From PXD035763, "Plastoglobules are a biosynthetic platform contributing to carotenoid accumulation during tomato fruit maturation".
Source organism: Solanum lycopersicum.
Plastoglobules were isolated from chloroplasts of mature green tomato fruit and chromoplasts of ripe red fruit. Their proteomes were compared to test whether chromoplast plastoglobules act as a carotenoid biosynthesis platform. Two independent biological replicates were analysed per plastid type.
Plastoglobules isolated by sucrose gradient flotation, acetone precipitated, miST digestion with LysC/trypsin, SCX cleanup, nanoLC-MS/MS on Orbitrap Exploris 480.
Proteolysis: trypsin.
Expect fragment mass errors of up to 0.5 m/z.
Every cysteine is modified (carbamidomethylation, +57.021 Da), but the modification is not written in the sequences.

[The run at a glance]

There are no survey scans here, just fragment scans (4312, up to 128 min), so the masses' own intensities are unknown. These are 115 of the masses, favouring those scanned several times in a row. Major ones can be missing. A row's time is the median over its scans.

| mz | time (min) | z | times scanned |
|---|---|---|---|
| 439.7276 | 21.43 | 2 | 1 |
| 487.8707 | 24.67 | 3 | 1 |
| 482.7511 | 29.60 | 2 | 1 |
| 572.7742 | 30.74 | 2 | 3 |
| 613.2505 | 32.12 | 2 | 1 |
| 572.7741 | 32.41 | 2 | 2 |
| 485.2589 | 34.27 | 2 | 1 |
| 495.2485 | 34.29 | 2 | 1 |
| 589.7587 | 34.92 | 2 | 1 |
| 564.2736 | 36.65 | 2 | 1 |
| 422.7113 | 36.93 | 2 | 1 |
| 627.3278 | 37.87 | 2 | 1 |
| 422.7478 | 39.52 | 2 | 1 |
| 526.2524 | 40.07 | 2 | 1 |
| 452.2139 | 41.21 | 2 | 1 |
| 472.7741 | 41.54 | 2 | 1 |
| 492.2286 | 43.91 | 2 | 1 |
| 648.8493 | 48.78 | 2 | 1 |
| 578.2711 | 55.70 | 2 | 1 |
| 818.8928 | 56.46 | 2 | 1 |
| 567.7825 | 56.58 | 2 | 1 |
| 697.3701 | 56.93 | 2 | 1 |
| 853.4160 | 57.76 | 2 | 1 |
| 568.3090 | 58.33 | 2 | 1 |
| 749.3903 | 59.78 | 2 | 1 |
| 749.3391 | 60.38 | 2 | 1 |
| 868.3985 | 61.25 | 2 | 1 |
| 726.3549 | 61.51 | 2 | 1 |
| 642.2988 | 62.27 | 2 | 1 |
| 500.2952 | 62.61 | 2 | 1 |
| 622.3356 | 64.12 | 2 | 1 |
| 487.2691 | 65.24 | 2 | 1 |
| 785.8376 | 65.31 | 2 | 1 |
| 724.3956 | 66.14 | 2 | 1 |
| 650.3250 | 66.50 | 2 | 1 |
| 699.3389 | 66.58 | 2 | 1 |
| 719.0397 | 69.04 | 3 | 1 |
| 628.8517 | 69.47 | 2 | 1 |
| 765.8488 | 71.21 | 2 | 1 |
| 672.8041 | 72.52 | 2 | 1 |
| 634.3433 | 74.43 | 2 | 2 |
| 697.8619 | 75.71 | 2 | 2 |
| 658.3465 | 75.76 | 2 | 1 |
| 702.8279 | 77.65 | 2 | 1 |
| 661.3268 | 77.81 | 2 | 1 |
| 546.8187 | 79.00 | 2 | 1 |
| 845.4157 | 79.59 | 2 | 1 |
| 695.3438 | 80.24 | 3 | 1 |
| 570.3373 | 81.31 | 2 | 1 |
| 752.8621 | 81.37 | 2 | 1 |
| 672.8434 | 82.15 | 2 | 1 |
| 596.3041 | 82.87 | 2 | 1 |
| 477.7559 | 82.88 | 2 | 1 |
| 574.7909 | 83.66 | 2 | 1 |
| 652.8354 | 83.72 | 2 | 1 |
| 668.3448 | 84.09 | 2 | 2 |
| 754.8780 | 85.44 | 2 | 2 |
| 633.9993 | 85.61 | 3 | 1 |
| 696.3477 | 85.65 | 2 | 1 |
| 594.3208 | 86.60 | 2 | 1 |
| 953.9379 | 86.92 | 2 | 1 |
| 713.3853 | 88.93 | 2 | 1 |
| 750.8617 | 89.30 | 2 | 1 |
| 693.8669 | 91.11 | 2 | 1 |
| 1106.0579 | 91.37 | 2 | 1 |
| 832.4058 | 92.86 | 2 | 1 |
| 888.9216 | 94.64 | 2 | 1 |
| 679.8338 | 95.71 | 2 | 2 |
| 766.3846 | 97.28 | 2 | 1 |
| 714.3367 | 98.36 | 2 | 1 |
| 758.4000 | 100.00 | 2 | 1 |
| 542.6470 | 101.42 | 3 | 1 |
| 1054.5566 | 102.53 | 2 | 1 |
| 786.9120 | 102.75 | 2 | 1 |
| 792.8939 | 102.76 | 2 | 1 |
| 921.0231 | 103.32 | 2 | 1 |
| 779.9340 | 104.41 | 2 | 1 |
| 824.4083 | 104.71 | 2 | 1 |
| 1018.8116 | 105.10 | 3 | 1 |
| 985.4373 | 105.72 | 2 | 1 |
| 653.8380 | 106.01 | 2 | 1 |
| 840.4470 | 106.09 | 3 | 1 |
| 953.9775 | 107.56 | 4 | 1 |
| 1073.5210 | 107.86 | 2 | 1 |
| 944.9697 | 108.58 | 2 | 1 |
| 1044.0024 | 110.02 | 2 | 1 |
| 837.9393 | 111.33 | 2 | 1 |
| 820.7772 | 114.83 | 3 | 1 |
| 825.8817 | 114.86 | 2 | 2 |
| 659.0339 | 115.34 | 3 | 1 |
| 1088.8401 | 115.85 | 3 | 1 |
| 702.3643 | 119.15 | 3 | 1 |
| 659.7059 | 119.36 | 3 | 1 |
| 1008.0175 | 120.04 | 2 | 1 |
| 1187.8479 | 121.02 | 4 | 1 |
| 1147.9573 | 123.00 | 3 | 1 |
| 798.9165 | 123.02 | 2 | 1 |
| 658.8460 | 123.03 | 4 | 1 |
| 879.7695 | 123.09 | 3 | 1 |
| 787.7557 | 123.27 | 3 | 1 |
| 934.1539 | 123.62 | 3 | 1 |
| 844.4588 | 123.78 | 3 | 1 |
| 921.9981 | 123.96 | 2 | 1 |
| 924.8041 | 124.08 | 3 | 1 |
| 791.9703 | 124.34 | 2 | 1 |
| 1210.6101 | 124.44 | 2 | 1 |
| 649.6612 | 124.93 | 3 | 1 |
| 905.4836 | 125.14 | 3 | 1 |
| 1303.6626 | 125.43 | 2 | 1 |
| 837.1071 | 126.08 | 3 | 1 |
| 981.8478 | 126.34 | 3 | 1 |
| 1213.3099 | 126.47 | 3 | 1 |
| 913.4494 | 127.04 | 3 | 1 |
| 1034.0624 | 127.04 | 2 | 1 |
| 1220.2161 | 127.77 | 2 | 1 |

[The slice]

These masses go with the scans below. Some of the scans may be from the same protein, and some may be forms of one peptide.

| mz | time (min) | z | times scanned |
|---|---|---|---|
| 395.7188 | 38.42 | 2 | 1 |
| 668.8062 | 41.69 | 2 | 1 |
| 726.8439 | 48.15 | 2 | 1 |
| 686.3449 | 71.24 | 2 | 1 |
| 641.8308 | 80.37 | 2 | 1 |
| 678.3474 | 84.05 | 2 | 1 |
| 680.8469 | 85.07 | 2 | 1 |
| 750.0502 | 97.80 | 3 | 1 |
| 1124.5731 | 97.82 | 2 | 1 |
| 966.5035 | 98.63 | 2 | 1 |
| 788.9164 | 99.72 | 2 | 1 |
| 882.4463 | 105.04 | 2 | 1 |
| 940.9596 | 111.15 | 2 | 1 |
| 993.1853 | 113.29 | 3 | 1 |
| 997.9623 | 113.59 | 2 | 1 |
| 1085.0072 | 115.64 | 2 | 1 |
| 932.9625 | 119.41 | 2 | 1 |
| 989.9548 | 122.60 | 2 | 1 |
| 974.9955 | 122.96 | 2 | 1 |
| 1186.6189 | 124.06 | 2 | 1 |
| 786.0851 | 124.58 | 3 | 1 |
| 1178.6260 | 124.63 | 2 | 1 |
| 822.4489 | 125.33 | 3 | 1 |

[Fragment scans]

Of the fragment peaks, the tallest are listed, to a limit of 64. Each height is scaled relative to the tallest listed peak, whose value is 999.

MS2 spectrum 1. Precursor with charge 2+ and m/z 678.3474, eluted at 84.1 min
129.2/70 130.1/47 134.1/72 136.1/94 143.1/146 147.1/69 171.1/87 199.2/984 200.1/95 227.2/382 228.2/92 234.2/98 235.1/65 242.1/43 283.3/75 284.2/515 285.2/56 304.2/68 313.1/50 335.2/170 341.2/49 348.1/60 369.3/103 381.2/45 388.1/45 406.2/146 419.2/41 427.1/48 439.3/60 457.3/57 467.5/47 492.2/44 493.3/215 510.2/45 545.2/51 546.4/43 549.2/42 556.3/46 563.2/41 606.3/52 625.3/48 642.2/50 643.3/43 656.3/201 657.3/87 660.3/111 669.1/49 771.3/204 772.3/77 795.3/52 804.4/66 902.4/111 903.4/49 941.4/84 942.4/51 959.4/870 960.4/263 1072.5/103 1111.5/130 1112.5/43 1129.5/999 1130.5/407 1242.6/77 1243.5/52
Proposed peptide: IIGIGMDYSATSK, probability 99%
Source protein: UspA domain-containing protein (LOC101265425, A0A3Q7FXR6)
Peak assignments: y1 = 147.1 | y2 = 234.2 | y3 = 335.2 | y4 = 406.2 | y5 = 493.3 | y6 = 656.3 | y7 = 771.3 | y8 = 902.4 | y9 = 959.4 | y10 = 1072.5 | y11 = 1129.5 | y12 = 1242.6 | b2 = 227.2 | b3 = 284.2 | y1-H2O = 129.2 | y4-H2O = 388.1 | y9-H2O = 941.4 | y11-H2O = 1111.5 | a2 = 199.2 | a4 = 369.3 | Imm-Y = 136.1 | y6 iso1 = 657.3 | y7 iso1 = 772.3 | y8 iso1 = 903.4 | y9 iso1 = 960.4 | y11 iso1 = 1130.5 | y12 iso1 = 1243.5

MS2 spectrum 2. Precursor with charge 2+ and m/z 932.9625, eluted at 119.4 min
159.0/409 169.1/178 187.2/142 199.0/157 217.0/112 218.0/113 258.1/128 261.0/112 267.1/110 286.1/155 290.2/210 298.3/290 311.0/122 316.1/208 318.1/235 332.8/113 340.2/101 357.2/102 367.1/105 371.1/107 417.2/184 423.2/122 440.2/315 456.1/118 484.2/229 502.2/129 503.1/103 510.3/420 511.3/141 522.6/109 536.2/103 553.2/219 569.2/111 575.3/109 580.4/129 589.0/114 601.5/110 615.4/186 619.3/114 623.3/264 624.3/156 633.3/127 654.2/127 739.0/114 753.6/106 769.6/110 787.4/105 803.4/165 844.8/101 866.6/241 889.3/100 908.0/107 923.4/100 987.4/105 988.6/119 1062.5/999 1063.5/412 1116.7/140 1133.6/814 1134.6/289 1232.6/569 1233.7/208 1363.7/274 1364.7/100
Proposed peptide: ESVWMVAPVNEISFEK, probability 99%
Source protein: UBX domain-containing protein (A0A3Q7FS68)
Peak assignments: y3 = 423.2 | y4 = 510.3 | y5 = 623.3 | y7 = 866.6 | y9 = 1062.5 | y10 = 1133.6 | y11 = 1232.6 | y12 = 1363.7 | b2 = 217.0 | b3 = 316.1 | b4 = 502.2 | b5 = 633.3 | b7 = 803.4 | y2-H2O = 258.1 | b2-H2O = 199.0 | b3-H2O = 298.3 | b4-H2O = 484.2 | Imm-W = 159.0 | y4 iso1 = 511.3 | y9 iso1 = 1063.5 | y10 iso1 = 1134.6 | y11 iso1 = 1233.7 | y12 iso1 = 1364.7

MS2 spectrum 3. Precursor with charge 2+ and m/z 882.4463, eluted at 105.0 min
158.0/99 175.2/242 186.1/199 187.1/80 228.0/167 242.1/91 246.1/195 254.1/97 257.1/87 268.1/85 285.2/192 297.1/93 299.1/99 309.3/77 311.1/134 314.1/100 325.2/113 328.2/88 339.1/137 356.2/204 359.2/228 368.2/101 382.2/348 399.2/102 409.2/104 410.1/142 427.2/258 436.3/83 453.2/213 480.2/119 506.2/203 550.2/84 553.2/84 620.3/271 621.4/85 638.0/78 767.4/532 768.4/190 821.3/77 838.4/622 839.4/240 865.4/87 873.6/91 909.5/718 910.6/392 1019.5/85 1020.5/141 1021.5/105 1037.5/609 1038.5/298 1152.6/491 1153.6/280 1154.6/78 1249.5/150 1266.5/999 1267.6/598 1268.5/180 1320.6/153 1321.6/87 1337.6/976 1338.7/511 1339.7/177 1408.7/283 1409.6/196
Proposed peptide: AGLNAANDQAAFNFLAR, probability 99%
Source protein: Allene oxide synthase 1, chloroplastic (AOS1, K4BV52)
Peak assignments: y1 = 175.2 | y2 = 246.1 | y3 = 359.2 | y4 = 506.2 | y5 = 620.3 | y6 = 767.4 | y7 = 838.4 | y8 = 909.5 | y9 = 1037.5 | y10 = 1152.6 | y11 = 1266.5 | y12 = 1337.6 | y13 = 1408.7 | b3 = 242.1 | b4 = 356.2 | b5 = 427.2 | y1-NH3 = 158.0 | y2-H2O = 228.0 | y7-NH3 = 821.3 | y9-H2O = 1019.5 | y9-NH3 = 1020.5 | y11-NH3 = 1249.5 | y12-NH3 = 1320.6 | b4-NH3 = 339.1 | b5-H2O = 409.2 | b5-NH3 = 410.1 | b6-H2O = 480.2 | a4 = 328.2 | a5 = 399.2 | precursor-H2O++ = 873.6 | y5 iso1 = 621.4 | y6 iso1 = 768.4 | y7 iso1 = 839.4 | y8 iso1 = 910.6 | y9-NH3 iso1 = 1021.5 | y9 iso1 = 1038.5 | y10 iso1 = 1153.6 | y11 iso1 = 1267.6 | y12-NH3 iso1 = 1321.6 | y12 iso1 = 1338.7 | y13 iso1 = 1409.6

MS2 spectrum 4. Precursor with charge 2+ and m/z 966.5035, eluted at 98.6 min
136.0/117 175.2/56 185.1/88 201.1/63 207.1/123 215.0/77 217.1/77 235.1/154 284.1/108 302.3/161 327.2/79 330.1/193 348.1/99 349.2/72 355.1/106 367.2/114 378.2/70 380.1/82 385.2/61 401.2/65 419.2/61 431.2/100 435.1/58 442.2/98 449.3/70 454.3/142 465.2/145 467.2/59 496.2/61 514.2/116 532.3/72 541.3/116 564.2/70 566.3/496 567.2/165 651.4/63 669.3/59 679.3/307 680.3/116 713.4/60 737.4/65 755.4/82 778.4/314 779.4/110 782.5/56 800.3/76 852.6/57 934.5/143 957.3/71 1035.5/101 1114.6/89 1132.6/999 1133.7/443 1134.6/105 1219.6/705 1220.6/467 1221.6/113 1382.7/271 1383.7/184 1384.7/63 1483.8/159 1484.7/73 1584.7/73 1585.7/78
Proposed peptide: FSITTYSPTGVVITSSGSK, probability 99%
Source protein: Voltage-dependent anion-selective channel protein (LOC101264394, A0A3Q7FLI5)
Peak assignments: y4 = 378.2 | y5 = 465.2 | y6 = 566.3 | y7 = 679.3 | y8 = 778.4 | y10 = 934.5 | y11 = 1035.5 | y12 = 1132.6 | y13 = 1219.6 | y14 = 1382.7 | y15 = 1483.8 | y16 = 1584.7 | b2 = 235.1 | b3 = 348.1 | b4 = 449.3 | b6 = 713.4 | b7 = 800.3 | y12-H2O = 1114.6 | b3-H2O = 330.1 | b4-H2O = 431.2 | b5-H2O = 532.3 | b7-H2O = 782.5 | a2 = 207.1 | Imm-Y = 136.0 | y6 iso1 = 567.2 | y7 iso1 = 680.3 | y8 iso1 = 779.4 | y12 iso1 = 1133.7 | y13 iso1 = 1220.6 | y14 iso1 = 1383.7 | y15 iso1 = 1484.7 | y16 iso1 = 1585.7

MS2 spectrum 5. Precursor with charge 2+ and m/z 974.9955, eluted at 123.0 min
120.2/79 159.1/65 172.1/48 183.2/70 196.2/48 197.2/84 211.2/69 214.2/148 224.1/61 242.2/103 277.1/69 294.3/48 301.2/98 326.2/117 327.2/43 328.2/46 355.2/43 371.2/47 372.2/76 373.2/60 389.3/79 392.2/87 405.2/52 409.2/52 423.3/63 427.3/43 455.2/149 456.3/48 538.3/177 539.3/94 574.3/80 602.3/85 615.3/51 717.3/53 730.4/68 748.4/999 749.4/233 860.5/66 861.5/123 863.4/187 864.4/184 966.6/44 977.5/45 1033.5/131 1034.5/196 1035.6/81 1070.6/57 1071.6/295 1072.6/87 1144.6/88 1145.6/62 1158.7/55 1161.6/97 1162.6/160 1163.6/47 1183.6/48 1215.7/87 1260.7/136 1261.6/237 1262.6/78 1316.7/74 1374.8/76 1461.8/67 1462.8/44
Proposed peptide: QLFEDTGSPLIPLDEFK, probability 99%
Source protein: UspA domain-containing protein (LOC101265425, A0A3Q7FXR6)
Peak assignments: y2 = 294.3 | y3 = 423.3 | y4 = 538.3 | y6 = 748.4 | y7 = 861.5 | y9 = 1071.6 | y10 = 1158.7 | y11 = 1215.7 | y12 = 1316.7 | b2 = 242.2 | b3 = 389.3 | y2-NH3 = 277.1 | y3-H2O = 405.2 | y6-H2O = 730.4 | b2-H2O = 224.1 | b3-H2O = 371.2 | b3-NH3 = 372.2 | b5-H2O = 615.3 | b6-NH3 = 717.3 | b8-H2O = 860.5 | b10-H2O = 1070.6 | b11-H2O = 1183.6 | a2 = 214.2 | Imm-F = 120.2 | y6 iso1 = 749.4 | y9 iso1 = 1072.6

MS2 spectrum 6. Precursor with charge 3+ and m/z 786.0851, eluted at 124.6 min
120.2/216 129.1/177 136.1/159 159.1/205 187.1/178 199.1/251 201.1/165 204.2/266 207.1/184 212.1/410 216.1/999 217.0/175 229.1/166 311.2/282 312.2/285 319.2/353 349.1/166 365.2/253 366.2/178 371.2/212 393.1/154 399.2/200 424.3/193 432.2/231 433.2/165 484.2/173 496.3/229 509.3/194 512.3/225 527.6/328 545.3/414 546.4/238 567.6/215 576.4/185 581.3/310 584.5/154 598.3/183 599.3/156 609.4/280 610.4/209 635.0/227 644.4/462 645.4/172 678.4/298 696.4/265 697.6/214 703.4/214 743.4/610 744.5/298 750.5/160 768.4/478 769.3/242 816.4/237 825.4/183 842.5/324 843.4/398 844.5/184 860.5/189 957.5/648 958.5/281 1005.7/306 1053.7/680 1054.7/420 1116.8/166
Proposed peptide: TNMPPGPFISFNPNVVVLLDGK, probability 99%
Source protein: Allene oxide synthase 1, chloroplastic (AOS1, K4BV52)
Peak assignments: y2 = 204.2 | y3 = 319.2 | y4 = 432.2 | y5 = 545.3 | y6 = 644.4 | y7 = 743.4 | y10 = 1053.7 | y10++ = 527.6 | y11++ = 584.5 | y18++ = 957.5 | y19++ = 1005.7 | b2 = 216.1 | b6 = 598.3 | y1-H2O = 129.1 | y2-NH3 = 187.1 | b2-NH3 = 199.1 | b6-NH3 = 581.3 | b8-NH3 or y8-NH3 = 825.4 | y8 or b8 = 842.5 | Imm-F = 120.2 | y6 iso1 = 645.4 | y7 iso1 = 744.5 | y10 iso1 = 1054.7

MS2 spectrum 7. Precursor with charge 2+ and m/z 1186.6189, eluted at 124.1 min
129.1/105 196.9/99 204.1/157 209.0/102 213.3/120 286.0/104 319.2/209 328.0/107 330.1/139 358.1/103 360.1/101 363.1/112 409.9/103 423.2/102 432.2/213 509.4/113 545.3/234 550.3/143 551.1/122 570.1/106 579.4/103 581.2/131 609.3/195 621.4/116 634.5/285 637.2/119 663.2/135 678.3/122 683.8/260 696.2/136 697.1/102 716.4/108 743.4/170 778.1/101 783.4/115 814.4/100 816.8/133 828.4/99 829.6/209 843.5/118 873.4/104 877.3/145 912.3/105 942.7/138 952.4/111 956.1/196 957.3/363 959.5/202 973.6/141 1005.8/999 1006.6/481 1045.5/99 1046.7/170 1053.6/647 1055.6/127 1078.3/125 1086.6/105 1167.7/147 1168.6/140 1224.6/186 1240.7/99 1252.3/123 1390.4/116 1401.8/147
Compared with scan 6, this peptide measures about 15.99 Da heavier. Recurring here: scan 6's y2, y3, y5, y7, y10, y18++ and y19++.
Proposed peptide: TNM(ox)PPGPFISFNPNVVVLLDGK, probability 99%
Source protein: Allene oxide synthase 1, chloroplastic (AOS1, K4BV52)
Peak assignments: y2 = 204.1 | y3 = 319.2 | y5 = 545.3 | y7 = 743.4 | y10 = 1053.6 | y11 = 1167.7 | y13 = 1401.8 | y18++ = 957.3 | y19++ = 1005.8 | b3 = 363.1 | y1-H2O = 129.1 | y4 or a4 = 432.2

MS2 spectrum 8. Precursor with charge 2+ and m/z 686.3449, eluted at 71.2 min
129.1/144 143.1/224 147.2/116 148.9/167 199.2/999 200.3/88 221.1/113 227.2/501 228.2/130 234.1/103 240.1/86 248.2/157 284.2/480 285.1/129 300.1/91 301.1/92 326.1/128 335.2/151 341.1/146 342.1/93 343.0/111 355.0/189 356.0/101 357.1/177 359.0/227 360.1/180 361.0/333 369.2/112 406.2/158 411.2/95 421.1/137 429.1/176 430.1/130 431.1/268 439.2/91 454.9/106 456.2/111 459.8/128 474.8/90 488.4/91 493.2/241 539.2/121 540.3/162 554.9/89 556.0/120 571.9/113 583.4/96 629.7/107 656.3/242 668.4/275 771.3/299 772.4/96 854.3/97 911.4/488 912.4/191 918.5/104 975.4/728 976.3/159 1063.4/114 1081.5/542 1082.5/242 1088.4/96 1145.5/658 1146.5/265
Relative to scan 1, the neutral mass is about 16.00 Da heavier. Shared peaks include that scan's b3, y1, y2, y3, y4, y5, y6 and y7. Shifted by that mass: scan 1's y8 to 918.5, y9 to 975.4, y10 to 1088.4, y11 to 1145.5.
Proposed peptide: IIGIGM(ox)DYSATSK, probability 99%
Source protein: UspA domain-containing protein (LOC101265425, A0A3Q7FXR6)
Peak assignments: y1 = 147.2 | y2 = 234.1 | y3 = 335.2 | y4 = 406.2 | y5 = 493.2 | y6 = 656.3 | y7 = 771.3 | y8 = 918.5 | y8++ = 459.8 | y9 = 975.4 | y9++ = 488.4 | y10 = 1088.4 | y11 = 1145.5 | b2 = 227.2 | b3 = 284.2 | y1-H2O = 129.1 | b6-H2O = 583.4 | a2 = 199.2 | a4 = 369.2 | y7 iso1 = 772.4 | y9 iso1 = 976.3 | y11 iso1 = 1146.5

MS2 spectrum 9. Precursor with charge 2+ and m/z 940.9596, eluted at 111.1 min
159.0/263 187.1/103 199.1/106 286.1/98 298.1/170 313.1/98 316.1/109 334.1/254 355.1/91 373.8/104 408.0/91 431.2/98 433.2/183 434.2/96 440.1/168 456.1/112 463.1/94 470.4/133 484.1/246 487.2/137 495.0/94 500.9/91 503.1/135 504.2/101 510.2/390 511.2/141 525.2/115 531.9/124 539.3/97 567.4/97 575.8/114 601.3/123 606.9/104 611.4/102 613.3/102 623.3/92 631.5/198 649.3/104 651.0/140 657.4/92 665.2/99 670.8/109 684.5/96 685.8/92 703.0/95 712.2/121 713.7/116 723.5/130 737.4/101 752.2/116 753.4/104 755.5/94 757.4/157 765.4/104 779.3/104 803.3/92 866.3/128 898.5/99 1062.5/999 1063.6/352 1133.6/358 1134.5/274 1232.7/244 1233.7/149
Against scan 2, the neutral mass is about 15.99 Da heavier. Shared peaks include that scan's b3, y4, y5, y7, y9, y10 and y11. Shifted by that mass: that scan's b5 to 649.3.
Proposed peptide: ESVWM(ox)VAPVNEISFEK, probability 99%
Source protein: UBX domain-containing protein (A0A3Q7FS68)
Peak assignments: y4 = 510.2 | y5 = 623.3 | y6 = 752.2 | y7 = 866.3 | y9 = 1062.5 | y9++ = 531.9 | y10 = 1133.6 | y10++ = 567.4 | y11 = 1232.7 | b3 = 316.1 | b5 = 649.3 | b2-H2O = 199.1 | b3-H2O = 298.1 | b4-H2O = 484.1 | Imm-W = 159.0 | y4 iso1 = 511.2 | y9 iso1 = 1063.6 | y10 iso1 = 1134.5 | y11 iso1 = 1233.7

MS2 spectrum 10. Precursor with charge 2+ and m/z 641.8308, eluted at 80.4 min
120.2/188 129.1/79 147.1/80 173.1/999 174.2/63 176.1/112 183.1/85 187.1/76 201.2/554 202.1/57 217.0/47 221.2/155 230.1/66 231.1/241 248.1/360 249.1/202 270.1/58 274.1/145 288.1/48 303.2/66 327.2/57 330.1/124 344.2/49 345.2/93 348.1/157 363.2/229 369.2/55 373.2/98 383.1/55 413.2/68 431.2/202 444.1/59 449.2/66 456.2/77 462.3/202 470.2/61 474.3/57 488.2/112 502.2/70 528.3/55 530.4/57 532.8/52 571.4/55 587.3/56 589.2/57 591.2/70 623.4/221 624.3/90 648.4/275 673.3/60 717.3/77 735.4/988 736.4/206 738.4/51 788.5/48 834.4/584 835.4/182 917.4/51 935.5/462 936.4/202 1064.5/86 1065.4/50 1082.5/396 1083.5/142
Proposed peptide: SLFTVSGEVDTK, probability 99%
Source protein: Voltage-dependent anion-selective channel protein (LOC101264394, A0A3Q7FLI5)
Peak assignments: y1 = 147.1 | y2 = 248.1 | y3 = 363.2 | y4 = 462.3 | y5 = 591.2 | y6 = 648.4 | y7 = 735.4 | y8 = 834.4 | y9 = 935.5 | y10 = 1082.5 | b2 = 201.2 | b3 = 348.1 | b4 = 449.2 | y1-H2O = 129.1 | y2-H2O = 230.1 | y2-NH3 = 231.1 | y3-H2O = 345.2 | y7-H2O = 717.3 | y9-H2O = 917.4 | y10-H2O = 1064.5 | b2-H2O = 183.1 | b3-H2O = 330.1 | b4-H2O = 431.2 | b5-H2O = 530.4 | a2 = 173.1 | Imm-F = 120.2 | y7 iso1 = 736.4 | y8 iso1 = 835.4 | y9 iso1 = 936.4 | y10 iso1 = 1083.5

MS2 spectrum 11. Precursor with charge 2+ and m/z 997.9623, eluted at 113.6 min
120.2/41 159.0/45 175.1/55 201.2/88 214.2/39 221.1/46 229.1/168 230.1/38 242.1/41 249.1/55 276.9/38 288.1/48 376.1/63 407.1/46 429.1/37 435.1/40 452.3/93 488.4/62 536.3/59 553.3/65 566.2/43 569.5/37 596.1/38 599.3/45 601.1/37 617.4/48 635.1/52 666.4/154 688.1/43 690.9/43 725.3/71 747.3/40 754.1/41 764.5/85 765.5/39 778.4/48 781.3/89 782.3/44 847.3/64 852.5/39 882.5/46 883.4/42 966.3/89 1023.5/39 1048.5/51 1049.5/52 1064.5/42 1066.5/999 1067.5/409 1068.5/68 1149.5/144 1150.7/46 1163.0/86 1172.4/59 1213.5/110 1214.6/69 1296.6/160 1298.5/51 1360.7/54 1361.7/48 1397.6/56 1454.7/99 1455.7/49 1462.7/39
Proposed peptide: DLFTGTFM(ox)PSTDLTGGYR, probability 99%
Source protein: Allene oxide synthase 1, chloroplastic (AOS1, K4BV52)
Peak assignments: y1 = 175.1 | y4 = 452.3 | y5 = 553.3 | y6 = 666.4 | y7 = 781.3 | y8 = 882.5 | y10 = 1066.5 | y11 = 1213.5 | y12 = 1360.7 | b2 = 229.1 | b3 = 376.1 | y4-NH3 = 435.1 | y5-NH3 = 536.3 | y10-H2O = 1048.5 | y10-NH3 = 1049.5 | b6-H2O = 617.4 | a2 = 201.2 | b7-H2O or y7-NH3 = 764.5 | Imm-F = 120.2 | y10 iso1 = 1067.5 | y12 iso1 = 1361.7

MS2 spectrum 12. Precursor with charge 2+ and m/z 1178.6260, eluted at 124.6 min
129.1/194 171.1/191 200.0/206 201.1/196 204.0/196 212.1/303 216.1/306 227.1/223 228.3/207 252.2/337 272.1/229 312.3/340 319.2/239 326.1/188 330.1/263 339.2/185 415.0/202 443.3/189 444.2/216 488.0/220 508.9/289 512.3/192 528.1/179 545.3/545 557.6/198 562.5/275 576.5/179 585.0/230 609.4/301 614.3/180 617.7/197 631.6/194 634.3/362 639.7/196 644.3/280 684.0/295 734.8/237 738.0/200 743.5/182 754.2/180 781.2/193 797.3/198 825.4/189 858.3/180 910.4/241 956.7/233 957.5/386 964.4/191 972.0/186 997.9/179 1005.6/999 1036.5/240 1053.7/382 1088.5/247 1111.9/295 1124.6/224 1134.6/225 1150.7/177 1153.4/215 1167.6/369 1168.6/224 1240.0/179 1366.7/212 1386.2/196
The same neutral mass as scan 6, in a different charge state and at about the same time. The peaks in common include scan 6's b2, y2, y5, y6, y7, y10, y18++ and y19++.
Proposed peptide: TNMPPGPFISFNPNVVVLLDGK, probability 99%
Source protein: Allene oxide synthase 1, chloroplastic (AOS1, K4BV52)
Peak assignments: y2 = 204.0 | y5 = 545.3 | y6 = 644.3 | y7 = 743.5 | y9 = 956.7 | y10 = 1053.7 | y11 = 1167.6 | y18++ = 957.5 | y19++ = 1005.6 | b2 = 216.1 | b4 = 444.2 | y1-H2O = 129.1 | y10-NH3 = 1036.5 | b3-NH3 = 330.1 | b8-NH3 = 825.4 | y3 or a3 = 319.2 | y11 iso1 = 1168.6

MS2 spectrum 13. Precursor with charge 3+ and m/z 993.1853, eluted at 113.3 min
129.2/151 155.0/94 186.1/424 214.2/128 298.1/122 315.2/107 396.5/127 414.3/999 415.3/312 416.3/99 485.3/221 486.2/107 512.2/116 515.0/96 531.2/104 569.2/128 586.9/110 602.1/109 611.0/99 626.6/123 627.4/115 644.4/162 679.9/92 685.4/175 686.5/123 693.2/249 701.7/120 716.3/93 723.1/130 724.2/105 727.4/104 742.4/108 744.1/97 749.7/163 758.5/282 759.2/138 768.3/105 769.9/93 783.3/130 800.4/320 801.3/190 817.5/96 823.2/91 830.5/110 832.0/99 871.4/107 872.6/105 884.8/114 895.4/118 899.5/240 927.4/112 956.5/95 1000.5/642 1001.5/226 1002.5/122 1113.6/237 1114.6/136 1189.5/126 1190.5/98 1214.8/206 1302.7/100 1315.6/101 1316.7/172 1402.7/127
Proposed peptide: NVTTDIKVDTNSNLFTTITVDEAAPGLK, probability 99%
Source protein: Voltage-dependent anion-selective channel protein (LOC101264394, A0A3Q7FLI5)
Peak assignments: y4 = 414.3 | y5 = 485.3 | y7 = 685.4 | y8 = 800.4 | y9 = 899.5 | y10 = 1000.5 | y11 = 1113.6 | y12 = 1214.8 | y13 = 1315.6 | b2 = 214.2 | b3 = 315.2 | b5 = 531.2 | b6 = 644.4 | b8 = 871.4 | b13 = 1402.7 | b14++ = 758.5 | b15++ = 832.0 | y1-H2O = 129.2 | b3-NH3 = 298.1 | a2 = 186.1 | y4 iso1 = 415.3 | y8 iso1 = 801.3 | y10 iso1 = 1001.5 | y11 iso1 = 1114.6

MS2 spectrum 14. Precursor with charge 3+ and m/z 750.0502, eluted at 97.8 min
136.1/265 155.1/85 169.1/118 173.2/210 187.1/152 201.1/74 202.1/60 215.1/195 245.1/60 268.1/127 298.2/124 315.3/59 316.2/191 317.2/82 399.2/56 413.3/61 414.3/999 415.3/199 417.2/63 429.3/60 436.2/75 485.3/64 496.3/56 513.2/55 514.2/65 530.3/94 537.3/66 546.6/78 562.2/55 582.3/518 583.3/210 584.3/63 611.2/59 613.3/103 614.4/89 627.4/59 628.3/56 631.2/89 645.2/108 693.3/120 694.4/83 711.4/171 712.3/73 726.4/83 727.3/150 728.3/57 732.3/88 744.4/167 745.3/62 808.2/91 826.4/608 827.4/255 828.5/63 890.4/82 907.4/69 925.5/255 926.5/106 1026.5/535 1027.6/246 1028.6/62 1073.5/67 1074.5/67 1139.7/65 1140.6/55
Proposed peptide: VDTNSNLYTTITVDEPAPGLK, probability 99%
Source protein: Voltage-dependent anion-selective channel protein (LOC101250327, A0A3Q7EA80)
Peak assignments: y3 = 317.2 | y4 = 414.3 | y5 = 485.3 | y6 = 582.3 | y7 = 711.4 | y8 = 826.4 | y9 = 925.5 | y10 = 1026.5 | y11 = 1139.7 | b2 = 215.1 | b3 = 316.2 | b6 = 631.2 | b7 = 744.4 | b8 = 907.4 | y7-H2O = 693.3 | b3-H2O = 298.2 | b6-H2O = 613.3 | b7-H2O = 726.4 | b7-NH3 = 727.3 | b8-NH3 = 890.4 | a2 = 187.1 | Imm-Y = 136.1 | y4 iso1 = 415.3 | y6 iso1 = 583.3 | y7 iso1 = 712.3 | b7-NH3 iso1 = 728.3 | b7 iso1 = 745.3 | y8 iso1 = 827.4 | y9 iso1 = 926.5 | y10 iso1 = 1027.6 | y11 iso1 = 1140.6

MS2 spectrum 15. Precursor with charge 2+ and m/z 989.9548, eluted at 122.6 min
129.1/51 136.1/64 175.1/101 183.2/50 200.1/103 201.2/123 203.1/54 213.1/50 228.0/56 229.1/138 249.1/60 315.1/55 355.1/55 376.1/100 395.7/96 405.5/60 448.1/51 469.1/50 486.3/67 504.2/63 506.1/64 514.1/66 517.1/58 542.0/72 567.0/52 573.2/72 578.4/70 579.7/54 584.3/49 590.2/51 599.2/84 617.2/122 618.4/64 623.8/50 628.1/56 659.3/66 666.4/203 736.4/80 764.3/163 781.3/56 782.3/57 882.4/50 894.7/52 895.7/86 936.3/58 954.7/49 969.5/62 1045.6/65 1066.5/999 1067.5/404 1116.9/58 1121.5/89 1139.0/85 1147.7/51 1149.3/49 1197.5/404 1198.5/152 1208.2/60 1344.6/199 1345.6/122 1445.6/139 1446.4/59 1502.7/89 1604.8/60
Against scan 11, this peptide measures about 16.02 Da lighter. The peaks in common include that scan's b2, b3, y1, y6, y7, y8 and y10. Moved by the same mass: that scan's y11 to 1197.5, y12 to 1344.6.
Proposed peptide: DLFTGTFMPSTDLTGGYR, probability 99%
Source protein: Allene oxide synthase 1, chloroplastic (AOS1, K4BV52)
Peak assignments: y1 = 175.1 | y6 = 666.4 | y7 = 781.3 | y8 = 882.4 | y9 = 969.5 | y10 = 1066.5 | y11 = 1197.5 | y11++ = 599.2 | y12 = 1344.6 | y13 = 1445.6 | y14 = 1502.7 | b2 = 229.1 | b3 = 376.1 | b7 = 782.3 | b6-H2O = 617.2 | a2 = 201.2 | b7-H2O or y7-NH3 = 764.3 | Imm-Y = 136.1 | b6-H2O iso1 = 618.4 | y10 iso1 = 1067.5 | y12 iso1 = 1345.6 | y13 iso1 = 1446.4

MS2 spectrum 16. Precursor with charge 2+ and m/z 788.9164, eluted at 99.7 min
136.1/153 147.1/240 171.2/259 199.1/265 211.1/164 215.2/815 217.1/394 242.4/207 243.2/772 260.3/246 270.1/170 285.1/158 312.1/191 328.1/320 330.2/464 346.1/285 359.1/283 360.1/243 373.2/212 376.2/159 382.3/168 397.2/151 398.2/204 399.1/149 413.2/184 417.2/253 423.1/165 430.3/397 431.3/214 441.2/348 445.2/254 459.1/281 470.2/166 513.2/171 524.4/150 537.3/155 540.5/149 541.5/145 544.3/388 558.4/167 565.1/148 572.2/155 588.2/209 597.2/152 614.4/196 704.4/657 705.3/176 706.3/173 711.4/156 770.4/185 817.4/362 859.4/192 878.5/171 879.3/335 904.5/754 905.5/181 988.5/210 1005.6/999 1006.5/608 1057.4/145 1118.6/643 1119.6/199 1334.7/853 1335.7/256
Proposed peptide: IESELTSICNGILK, probability 99%
Source protein: 14-3-3 protein 6 (TFT6, P93211)
Peak assignments: y1 = 147.1 | y2 = 260.3 | y3 = 373.2 | y4 = 430.3 | y5 = 544.3 | y6 = 704.4 | y7 = 817.4 | y8 = 904.5 | y9 = 1005.6 | y10 = 1118.6 | y12 = 1334.7 | b2 = 243.2 | b3 = 330.2 | b4 = 459.1 | b5 = 572.2 | y4-NH3 = 413.2 | b3-H2O = 312.1 | b4-H2O = 441.2 | a2 = 215.2 | y6 iso1 = 705.3 | y8 iso1 = 905.5 | y9 iso1 = 1006.5 | y10 iso1 = 1119.6 | y12 iso1 = 1335.7

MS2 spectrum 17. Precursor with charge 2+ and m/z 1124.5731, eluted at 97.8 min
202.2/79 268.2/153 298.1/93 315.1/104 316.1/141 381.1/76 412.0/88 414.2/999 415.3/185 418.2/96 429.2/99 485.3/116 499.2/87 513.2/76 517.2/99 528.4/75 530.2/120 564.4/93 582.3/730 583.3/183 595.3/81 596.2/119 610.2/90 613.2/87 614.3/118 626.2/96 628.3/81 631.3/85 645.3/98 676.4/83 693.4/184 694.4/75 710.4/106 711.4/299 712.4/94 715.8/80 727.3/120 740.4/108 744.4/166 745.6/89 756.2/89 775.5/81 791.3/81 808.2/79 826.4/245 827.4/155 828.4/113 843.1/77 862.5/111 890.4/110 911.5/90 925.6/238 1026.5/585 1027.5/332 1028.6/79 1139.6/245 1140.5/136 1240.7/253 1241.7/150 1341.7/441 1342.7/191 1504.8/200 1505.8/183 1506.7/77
The same neutral mass as scan 14, in a different charge state and at about the same time. Recurring here: that scan's y4, y5, y6, y7, y8, y9, y10 and y11.
Proposed peptide: VDTNSNLYTTITVDEPAPGLK, probability 99%
Source protein: Voltage-dependent anion-selective channel protein (LOC101250327, A0A3Q7EA80)
Peak assignments: y4 = 414.2 | y5 = 485.3 | y6 = 582.3 | y7 = 711.4 | y8 = 826.4 | y9 = 925.6 | y10 = 1026.5 | y11 = 1139.6 | y12 = 1240.7 | y13 = 1341.7 | y14 = 1504.8 | b3 = 316.1 | b5 = 517.2 | b6 = 631.3 | b7 = 744.4 | y6-H2O = 564.4 | y7-H2O = 693.4 | b3-H2O = 298.1 | b5-H2O = 499.2 | b6-H2O = 613.2 | b6-NH3 = 614.3 | b7-NH3 = 727.3 | b8-NH3 = 890.4 | y4 iso1 = 415.3 | y6 iso1 = 583.3 | y7 iso1 = 712.4 | y8 iso1 = 827.4 | y10 iso1 = 1027.5 | y11 iso1 = 1140.5 | y12 iso1 = 1241.7 | y13 iso1 = 1342.7 | y14 iso1 = 1505.8

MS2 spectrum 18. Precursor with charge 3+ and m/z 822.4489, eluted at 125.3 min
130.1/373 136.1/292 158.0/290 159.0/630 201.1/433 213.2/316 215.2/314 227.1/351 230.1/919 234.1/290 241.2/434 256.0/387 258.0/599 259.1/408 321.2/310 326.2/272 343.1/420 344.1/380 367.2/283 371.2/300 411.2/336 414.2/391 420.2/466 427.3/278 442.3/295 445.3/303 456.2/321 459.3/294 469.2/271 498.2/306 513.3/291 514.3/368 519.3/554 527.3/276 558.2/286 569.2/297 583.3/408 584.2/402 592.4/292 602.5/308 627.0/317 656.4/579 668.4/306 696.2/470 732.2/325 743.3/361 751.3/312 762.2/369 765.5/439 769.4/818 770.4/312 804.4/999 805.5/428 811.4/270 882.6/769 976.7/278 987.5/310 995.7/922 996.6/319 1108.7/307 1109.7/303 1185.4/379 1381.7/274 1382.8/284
Proposed peptide: WAIDNLIEEGDTIIIIHVVSSK, probability 99%
Source protein: UspA domain-containing protein (LOC101265425, A0A3Q7FXR6)
Peak assignments: y2 = 234.1 | y3 = 321.2 | y4 = 420.2 | y5 = 519.3 | y6 = 656.4 | y7 = 769.4 | y8 = 882.6 | y9 = 995.7 | y10 = 1108.7 | y13 = 1381.7 | b2 = 258.0 | b3 = 371.2 | y15-H2O++ = 811.4 | a2 = 230.1 | a3 = 343.1 | b4-NH3 or b8-H2O++ = 469.2 | Imm-W = 159.0 | y7 iso1 = 770.4 | y9 iso1 = 996.6 | y13 iso1 = 1382.8

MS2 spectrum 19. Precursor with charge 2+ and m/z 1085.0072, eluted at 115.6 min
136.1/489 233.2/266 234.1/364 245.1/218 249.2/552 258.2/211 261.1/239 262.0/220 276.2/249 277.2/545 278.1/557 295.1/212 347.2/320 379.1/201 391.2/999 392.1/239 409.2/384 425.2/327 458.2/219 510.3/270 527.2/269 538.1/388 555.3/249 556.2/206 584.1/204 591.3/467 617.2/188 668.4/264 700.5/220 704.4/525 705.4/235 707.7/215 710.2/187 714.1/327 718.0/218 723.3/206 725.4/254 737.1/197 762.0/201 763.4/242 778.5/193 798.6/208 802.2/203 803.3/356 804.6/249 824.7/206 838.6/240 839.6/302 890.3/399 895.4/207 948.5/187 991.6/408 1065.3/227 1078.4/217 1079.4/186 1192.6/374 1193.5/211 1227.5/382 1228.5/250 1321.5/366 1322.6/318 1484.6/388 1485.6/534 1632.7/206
Proposed peptide: LYNFFYENSTSVLDEAEK, probability 99%
Source protein: Allene oxide synthase 1, chloroplastic (AOS1, K4BV52)
Peak assignments: y2 = 276.2 | y3 = 347.2 | y5 = 591.3 | y6 = 704.4 | y7 = 803.3 | y8 = 890.3 | y9 = 991.6 | y10 = 1078.4 | y11 = 1192.6 | y12 = 1321.5 | y13 = 1484.6 | b2 = 277.2 | b3 = 391.2 | b4 = 538.1 | y2-H2O = 258.2 | y4-H2O = 458.2 | b5-NH3 = 668.4 | a2 = 249.2 | a4 = 510.3 | Imm-Y = 136.1 | b3 iso1 = 392.1 | y6 iso1 = 705.4 | y10 iso1 = 1079.4 | y11 iso1 = 1193.5 | y12 iso1 = 1322.6

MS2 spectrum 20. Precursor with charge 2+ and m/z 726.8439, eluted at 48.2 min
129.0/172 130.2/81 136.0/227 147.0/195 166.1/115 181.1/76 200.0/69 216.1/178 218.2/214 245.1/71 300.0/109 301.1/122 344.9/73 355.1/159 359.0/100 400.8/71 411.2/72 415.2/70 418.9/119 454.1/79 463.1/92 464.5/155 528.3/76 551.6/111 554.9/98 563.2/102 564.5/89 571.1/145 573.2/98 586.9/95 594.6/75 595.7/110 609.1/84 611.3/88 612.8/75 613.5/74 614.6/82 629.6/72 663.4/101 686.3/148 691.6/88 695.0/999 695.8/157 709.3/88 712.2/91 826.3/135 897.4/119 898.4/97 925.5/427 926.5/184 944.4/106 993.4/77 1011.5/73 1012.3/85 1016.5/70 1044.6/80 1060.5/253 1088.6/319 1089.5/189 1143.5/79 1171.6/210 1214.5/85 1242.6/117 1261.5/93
Proposed peptide: (ac)-ASPREENVYM(ox)AK, probability 99%
Source protein: 14-3-3 protein 6 (TFT6, P93211)
Peak assignments: y1 = 147.0 | y2 = 218.2 | y4 = 528.3 | b4 = 454.1 | b6 = 712.2 | b7 = 826.3 | b8 = 925.5 | b9 = 1088.6 | y1-H2O = 129.0 | y2-H2O = 200.0 | Imm-Y = 136.0 | b8 iso1 = 926.5 | b9 iso1 = 1089.5

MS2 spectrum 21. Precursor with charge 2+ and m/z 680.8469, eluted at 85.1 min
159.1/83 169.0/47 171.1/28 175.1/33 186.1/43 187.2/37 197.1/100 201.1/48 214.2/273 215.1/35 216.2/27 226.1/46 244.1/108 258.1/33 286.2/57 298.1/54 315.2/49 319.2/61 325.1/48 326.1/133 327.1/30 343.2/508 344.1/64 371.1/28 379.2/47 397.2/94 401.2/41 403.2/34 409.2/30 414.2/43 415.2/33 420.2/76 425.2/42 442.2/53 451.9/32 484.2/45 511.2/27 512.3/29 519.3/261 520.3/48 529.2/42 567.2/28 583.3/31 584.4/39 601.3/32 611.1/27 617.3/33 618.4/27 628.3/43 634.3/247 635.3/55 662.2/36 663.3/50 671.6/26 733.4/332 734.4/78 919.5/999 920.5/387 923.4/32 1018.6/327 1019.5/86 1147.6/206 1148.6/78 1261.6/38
Proposed peptide: VNEVWVDVTGSR, probability 99%
Source protein: UBX domain-containing protein (A0A3Q7FS68)
Peak assignments: y1 = 175.1 | y3 = 319.2 | y4 = 420.2 | y5 = 519.3 | y6 = 634.3 | y7 = 733.4 | y8 = 919.5 | y9 = 1018.6 | y10 = 1147.6 | y11 = 1261.6 | b2 = 214.2 | b3 = 343.2 | b4 = 442.2 | b5 = 628.3 | y2-H2O = 244.1 | y4-NH3 = 403.2 | y6-NH3 = 617.3 | b2-NH3 = 197.1 | b3-H2O = 325.1 | b3-NH3 = 326.1 | b4-NH3 = 425.2 | b8-H2O = 923.4 | a2 = 186.1 | a3 = 315.2 | a4 = 414.2 | Imm-W = 159.1 | y5 iso1 = 520.3 | y6 iso1 = 635.3 | y7 iso1 = 734.4 | y8 iso1 = 920.5 | y9 iso1 = 1019.5 | y10 iso1 = 1148.6

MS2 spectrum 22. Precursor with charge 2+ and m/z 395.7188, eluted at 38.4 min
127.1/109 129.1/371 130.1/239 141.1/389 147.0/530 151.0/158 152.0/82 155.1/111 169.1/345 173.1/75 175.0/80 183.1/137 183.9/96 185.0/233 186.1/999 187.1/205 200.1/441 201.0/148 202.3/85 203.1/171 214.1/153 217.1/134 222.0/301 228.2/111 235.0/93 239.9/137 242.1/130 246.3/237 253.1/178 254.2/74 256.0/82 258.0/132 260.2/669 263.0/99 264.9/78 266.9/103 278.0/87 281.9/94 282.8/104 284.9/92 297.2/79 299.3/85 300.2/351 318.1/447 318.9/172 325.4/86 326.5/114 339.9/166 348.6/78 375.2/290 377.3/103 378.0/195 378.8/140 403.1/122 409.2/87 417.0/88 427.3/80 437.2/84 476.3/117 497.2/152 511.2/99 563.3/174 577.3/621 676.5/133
Proposed peptide: NVTTDIK, probability 98%
Source protein: Voltage-dependent anion-selective channel protein (LOC101264394, A0A3Q7FLI5)
Peak assignments: y1 = 147.0 | y2 = 260.2 | y3 = 375.2 | y4 = 476.3 | y5 = 577.3 | y6 = 676.5 | b2 = 214.1 | y1-H2O = 129.1 | y2-H2O = 242.1 | b3-H2O = 297.2 | a2 = 186.1

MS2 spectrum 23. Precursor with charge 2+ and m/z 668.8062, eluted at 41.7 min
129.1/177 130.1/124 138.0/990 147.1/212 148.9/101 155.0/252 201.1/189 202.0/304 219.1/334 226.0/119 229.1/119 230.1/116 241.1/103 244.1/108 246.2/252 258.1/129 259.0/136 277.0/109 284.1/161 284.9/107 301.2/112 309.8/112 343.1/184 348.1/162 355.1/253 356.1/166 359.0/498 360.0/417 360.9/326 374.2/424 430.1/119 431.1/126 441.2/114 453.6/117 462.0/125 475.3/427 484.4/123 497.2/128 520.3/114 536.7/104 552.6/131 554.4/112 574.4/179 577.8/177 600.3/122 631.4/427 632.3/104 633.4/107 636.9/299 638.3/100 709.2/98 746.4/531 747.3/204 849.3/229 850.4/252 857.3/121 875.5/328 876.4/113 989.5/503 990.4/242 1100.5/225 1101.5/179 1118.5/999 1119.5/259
Proposed peptide: AM(ox)ENEDGVTGAVK, probability 99%
Source protein: sterol 3beta-glucosyltransferase (LOC101258756, A0A3Q7HJ64)
Peak assignments: y1 = 147.1 | y2 = 246.2 | y4 = 374.2 | y5 = 475.3 | y6 = 574.4 | y7 = 631.4 | y8 = 746.4 | y9 = 875.5 | y10 = 989.5 | y11 = 1118.5 | y12++ = 633.4 | b2 = 219.1 | b3 = 348.1 | y1-H2O = 129.1 | y11-H2O = 1100.5 | b2-H2O = 201.1 | y7 iso1 = 632.3 | y8 iso1 = 747.3 | y9 iso1 = 876.4 | y10 iso1 = 990.4 | y11-H2O iso1 = 1101.5 | y11 iso1 = 1119.5

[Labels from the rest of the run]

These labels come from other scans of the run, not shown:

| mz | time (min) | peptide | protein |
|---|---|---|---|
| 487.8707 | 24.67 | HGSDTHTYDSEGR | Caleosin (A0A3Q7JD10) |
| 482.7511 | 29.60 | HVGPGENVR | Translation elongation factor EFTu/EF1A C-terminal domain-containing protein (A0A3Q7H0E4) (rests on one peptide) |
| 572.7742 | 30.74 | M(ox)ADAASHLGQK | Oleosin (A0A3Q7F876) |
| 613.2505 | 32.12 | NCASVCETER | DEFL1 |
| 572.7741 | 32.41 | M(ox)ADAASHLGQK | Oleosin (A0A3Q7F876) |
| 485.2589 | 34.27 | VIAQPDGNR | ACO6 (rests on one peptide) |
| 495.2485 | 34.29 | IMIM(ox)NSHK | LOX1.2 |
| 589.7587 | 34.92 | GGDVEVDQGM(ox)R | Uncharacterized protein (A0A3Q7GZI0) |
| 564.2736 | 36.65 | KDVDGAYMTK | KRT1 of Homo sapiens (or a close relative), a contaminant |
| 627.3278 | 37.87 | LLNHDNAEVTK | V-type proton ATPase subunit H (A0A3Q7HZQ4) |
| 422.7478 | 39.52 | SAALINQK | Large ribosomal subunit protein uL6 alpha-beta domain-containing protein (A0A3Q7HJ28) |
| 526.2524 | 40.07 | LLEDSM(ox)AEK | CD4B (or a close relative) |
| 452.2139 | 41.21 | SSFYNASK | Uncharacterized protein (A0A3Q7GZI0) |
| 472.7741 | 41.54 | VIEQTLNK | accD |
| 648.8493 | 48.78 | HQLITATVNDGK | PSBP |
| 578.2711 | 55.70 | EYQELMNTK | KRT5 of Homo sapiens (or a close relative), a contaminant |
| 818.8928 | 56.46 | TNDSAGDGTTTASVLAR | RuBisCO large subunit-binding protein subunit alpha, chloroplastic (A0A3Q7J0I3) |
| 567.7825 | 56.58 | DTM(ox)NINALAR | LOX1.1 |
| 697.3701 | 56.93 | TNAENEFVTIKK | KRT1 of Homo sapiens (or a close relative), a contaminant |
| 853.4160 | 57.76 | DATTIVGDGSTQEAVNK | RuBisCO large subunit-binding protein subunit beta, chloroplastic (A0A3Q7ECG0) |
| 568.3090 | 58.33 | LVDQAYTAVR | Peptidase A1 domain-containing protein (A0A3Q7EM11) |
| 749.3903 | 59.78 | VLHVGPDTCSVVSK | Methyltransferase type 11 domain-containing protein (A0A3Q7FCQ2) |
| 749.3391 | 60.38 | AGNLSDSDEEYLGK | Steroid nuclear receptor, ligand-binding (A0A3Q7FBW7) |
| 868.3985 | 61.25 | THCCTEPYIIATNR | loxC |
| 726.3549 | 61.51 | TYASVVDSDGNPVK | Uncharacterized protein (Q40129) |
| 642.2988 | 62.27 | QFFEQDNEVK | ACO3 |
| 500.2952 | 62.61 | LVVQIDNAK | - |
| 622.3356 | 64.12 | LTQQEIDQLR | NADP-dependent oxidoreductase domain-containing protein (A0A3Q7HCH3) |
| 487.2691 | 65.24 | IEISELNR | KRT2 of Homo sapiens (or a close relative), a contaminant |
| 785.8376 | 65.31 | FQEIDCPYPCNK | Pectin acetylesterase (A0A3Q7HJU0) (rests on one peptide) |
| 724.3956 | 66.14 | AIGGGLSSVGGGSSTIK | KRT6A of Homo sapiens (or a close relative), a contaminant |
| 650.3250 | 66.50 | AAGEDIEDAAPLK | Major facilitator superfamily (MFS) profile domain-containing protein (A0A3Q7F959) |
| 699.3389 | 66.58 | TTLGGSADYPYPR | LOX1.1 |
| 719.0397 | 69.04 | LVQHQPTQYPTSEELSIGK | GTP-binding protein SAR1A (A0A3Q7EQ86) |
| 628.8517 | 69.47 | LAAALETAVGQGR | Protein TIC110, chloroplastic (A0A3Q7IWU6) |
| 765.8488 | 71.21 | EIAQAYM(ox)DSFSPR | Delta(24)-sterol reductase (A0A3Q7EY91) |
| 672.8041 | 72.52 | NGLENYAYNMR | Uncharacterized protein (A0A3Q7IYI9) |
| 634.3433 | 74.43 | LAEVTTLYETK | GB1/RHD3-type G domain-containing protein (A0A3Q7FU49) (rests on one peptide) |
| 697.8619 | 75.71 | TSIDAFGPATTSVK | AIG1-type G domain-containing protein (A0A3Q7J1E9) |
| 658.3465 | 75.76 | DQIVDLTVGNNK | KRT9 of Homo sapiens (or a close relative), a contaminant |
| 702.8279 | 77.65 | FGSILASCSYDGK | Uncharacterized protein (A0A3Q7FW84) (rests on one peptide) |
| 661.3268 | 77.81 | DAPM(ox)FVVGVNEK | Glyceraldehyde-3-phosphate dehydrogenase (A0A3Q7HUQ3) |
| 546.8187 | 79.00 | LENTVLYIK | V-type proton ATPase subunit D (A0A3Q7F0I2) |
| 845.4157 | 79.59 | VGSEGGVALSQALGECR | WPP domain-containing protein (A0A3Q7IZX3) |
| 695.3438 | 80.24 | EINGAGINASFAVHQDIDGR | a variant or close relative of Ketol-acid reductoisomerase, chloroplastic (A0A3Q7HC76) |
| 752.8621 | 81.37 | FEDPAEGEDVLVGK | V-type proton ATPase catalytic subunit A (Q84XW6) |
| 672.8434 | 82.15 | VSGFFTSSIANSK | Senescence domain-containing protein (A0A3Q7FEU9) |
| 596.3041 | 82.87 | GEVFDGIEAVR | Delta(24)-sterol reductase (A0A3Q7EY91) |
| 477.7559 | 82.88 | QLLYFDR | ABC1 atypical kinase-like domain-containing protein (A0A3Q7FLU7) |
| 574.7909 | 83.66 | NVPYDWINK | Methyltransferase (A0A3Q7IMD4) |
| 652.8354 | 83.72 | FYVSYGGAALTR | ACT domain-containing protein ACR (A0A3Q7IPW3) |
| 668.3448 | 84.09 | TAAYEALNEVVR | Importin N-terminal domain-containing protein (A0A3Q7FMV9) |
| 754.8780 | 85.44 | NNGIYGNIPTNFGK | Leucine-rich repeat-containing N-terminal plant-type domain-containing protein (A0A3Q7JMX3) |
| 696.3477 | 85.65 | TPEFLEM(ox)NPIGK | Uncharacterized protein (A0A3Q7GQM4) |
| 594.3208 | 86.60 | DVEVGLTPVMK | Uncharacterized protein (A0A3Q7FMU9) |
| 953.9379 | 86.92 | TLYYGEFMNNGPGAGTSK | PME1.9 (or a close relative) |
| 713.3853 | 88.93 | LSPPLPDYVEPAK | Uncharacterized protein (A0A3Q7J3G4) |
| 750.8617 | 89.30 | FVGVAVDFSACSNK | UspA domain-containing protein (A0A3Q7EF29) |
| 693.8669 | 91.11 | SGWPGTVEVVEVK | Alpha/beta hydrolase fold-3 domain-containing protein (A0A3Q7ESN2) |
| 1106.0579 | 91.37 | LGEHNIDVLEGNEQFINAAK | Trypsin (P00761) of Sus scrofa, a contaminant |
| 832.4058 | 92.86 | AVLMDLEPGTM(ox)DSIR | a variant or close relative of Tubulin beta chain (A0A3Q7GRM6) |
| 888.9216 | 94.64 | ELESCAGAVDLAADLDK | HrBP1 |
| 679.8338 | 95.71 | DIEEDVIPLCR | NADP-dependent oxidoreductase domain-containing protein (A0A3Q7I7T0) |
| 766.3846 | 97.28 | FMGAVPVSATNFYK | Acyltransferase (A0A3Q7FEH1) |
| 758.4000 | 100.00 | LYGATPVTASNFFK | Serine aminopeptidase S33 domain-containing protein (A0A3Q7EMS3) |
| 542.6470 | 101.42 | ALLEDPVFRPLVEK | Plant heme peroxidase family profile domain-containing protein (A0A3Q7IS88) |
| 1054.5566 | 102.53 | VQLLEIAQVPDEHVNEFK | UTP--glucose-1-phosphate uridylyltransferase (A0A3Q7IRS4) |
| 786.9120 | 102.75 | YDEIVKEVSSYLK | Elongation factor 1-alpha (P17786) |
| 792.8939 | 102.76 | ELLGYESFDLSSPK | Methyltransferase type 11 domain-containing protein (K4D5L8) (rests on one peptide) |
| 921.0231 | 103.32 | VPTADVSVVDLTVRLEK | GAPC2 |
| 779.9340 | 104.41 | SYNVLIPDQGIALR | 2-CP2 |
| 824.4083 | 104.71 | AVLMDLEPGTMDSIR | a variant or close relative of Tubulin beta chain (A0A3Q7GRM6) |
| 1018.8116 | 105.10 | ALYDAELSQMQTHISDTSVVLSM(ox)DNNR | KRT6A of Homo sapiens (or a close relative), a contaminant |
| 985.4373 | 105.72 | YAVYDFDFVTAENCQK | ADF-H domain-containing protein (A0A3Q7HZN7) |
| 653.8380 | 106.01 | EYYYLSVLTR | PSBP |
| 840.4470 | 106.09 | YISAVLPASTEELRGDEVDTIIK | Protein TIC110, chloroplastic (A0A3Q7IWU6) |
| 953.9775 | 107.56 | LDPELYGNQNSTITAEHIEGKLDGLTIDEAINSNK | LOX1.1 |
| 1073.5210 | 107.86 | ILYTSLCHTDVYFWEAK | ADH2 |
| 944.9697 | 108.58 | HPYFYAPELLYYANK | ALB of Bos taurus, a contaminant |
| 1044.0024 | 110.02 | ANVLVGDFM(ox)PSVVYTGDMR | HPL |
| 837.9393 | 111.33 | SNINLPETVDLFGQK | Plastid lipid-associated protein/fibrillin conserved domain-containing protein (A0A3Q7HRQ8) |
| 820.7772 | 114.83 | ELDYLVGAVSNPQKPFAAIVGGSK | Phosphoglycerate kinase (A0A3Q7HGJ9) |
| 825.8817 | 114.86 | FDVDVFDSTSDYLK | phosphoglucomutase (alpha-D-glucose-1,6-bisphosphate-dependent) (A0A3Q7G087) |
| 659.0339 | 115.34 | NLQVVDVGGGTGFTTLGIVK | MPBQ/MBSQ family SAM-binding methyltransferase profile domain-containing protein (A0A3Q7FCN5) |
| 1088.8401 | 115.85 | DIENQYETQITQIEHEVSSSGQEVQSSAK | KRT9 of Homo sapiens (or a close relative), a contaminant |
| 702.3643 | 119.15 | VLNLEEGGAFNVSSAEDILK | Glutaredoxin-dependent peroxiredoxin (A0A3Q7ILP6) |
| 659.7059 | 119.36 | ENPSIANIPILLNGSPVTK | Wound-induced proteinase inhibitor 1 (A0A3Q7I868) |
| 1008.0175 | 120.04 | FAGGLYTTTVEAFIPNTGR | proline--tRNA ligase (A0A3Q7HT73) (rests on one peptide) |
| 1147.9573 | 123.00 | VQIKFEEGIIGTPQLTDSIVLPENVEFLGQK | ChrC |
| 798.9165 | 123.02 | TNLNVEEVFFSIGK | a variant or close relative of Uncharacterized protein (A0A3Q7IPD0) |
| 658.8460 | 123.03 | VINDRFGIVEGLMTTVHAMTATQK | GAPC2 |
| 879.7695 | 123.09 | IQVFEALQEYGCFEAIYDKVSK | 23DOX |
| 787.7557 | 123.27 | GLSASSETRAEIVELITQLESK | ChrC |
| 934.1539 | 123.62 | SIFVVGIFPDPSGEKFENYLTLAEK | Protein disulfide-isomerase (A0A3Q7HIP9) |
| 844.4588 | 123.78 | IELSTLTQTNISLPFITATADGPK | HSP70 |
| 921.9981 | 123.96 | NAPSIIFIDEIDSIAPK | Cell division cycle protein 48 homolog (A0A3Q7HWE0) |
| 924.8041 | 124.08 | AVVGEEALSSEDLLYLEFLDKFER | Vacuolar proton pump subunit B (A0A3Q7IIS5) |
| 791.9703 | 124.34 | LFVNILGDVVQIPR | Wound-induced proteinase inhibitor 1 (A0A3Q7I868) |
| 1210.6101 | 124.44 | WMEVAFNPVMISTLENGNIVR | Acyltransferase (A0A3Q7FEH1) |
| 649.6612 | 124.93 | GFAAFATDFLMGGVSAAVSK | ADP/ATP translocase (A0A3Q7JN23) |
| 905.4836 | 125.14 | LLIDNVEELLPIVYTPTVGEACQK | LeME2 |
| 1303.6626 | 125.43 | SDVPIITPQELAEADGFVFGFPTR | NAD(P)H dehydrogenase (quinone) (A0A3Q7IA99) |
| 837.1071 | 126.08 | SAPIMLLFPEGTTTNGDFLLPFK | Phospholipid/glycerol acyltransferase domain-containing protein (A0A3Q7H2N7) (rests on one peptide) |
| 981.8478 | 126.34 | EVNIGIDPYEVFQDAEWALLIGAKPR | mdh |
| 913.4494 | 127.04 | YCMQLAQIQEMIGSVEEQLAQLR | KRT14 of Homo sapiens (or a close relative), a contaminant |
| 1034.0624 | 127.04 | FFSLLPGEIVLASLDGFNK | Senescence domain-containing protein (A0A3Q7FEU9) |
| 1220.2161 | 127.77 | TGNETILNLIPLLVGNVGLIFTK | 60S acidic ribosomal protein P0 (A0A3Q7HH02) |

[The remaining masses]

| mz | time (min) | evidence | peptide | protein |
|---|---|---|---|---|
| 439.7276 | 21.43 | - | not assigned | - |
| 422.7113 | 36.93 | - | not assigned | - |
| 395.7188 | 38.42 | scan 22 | NVTTDIK | Voltage-dependent anion-selective channel protein (A0A3Q7FLI5) |
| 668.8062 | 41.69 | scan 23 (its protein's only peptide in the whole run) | AM(ox)ENEDGVTGAVK | sterol 3beta-glucosyltransferase (A0A3Q7HJ64) (rests on one peptide) |
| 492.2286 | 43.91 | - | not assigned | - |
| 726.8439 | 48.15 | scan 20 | (ac)-ASPREENVYM(ox)AK | TFT6 |
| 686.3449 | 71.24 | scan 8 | IIGIGM(ox)DYSATSK | UspA domain-containing protein (A0A3Q7FXR6) |
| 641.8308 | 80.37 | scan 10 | SLFTVSGEVDTK | Voltage-dependent anion-selective channel protein (A0A3Q7FLI5) |
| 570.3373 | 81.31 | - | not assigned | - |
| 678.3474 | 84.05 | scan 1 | IIGIGMDYSATSK | UspA domain-containing protein (A0A3Q7FXR6) |
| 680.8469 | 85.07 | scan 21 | VNEVWVDVTGSR | UBX domain-containing protein (A0A3Q7FS68) |
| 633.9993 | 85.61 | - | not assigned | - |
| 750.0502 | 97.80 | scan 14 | VDTNSNLYTTITVDEPAPGLK | Voltage-dependent anion-selective channel protein (A0A3Q7EA80) |
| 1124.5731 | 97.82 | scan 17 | VDTNSNLYTTITVDEPAPGLK | Voltage-dependent anion-selective channel protein (A0A3Q7EA80) |
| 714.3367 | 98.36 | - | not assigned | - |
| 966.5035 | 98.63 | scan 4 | FSITTYSPTGVVITSSGSK | Voltage-dependent anion-selective channel protein (A0A3Q7FLI5) |
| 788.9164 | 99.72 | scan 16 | IESELTSICNGILK | TFT6 |
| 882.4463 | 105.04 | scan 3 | AGLNAANDQAAFNFLAR | AOS1 |
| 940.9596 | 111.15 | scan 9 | ESVWM(ox)VAPVNEISFEK | UBX domain-containing protein (A0A3Q7FS68) |
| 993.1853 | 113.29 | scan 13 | NVTTDIKVDTNSNLFTTITVDEAAPGLK | Voltage-dependent anion-selective channel protein (A0A3Q7FLI5) |
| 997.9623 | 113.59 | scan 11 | DLFTGTFM(ox)PSTDLTGGYR | AOS1 |
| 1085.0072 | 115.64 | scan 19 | LYNFFYENSTSVLDEAEK | AOS1 |
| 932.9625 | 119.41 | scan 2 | ESVWMVAPVNEISFEK | UBX domain-containing protein (A0A3Q7FS68) |
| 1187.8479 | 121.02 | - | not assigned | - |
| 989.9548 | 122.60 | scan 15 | DLFTGTFMPSTDLTGGYR | AOS1 |
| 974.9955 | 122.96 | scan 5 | QLFEDTGSPLIPLDEFK | UspA domain-containing protein (A0A3Q7FXR6) |
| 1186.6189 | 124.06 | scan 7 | TNM(ox)PPGPFISFNPNVVVLLDGK | AOS1 |
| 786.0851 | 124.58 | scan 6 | TNMPPGPFISFNPNVVVLLDGK | AOS1 |
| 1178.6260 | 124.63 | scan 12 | TNMPPGPFISFNPNVVVLLDGK | AOS1 |
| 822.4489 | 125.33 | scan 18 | WAIDNLIEEGDTIIIIHVVSSK | UspA domain-containing protein (A0A3Q7FXR6) |
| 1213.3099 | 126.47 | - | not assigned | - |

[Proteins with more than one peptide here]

- Scans 1, 5, 8 and 18: 3 peptides of UspA domain-containing protein (LOC101265425, A0A3Q7FXR6). These scans cover residues 6-18, 23-44 and 51-67 of its 162 residues.
- Scans 2, 9 and 21: 2 peptides of UBX domain-containing protein (A0A3Q7FS68). These scans cover residues 737-752 and 887-898 of its 910 residues.
- Scans 3, 6, 7, 11, 12, 15 and 19: 4 peptides of Allene oxide synthase 1, chloroplastic (AOS1, K4BV52). These scans cover residues 115-136, 151-168, 223-239 and 301-318 of its 534 residues.
- Scans 4, 10, 13 and 22: 4 peptides of Voltage-dependent anion-selective channel protein (LOC101264394, A0A3Q7FLI5). These scans cover residues 29-47, 64-91 and 249-260 of its 276 residues.
- Scans 16 and 20: 2 peptides of 14-3-3 protein 6 (TFT6, P93211). These scans cover residues 2-13 and 93-106 of its 258 residues.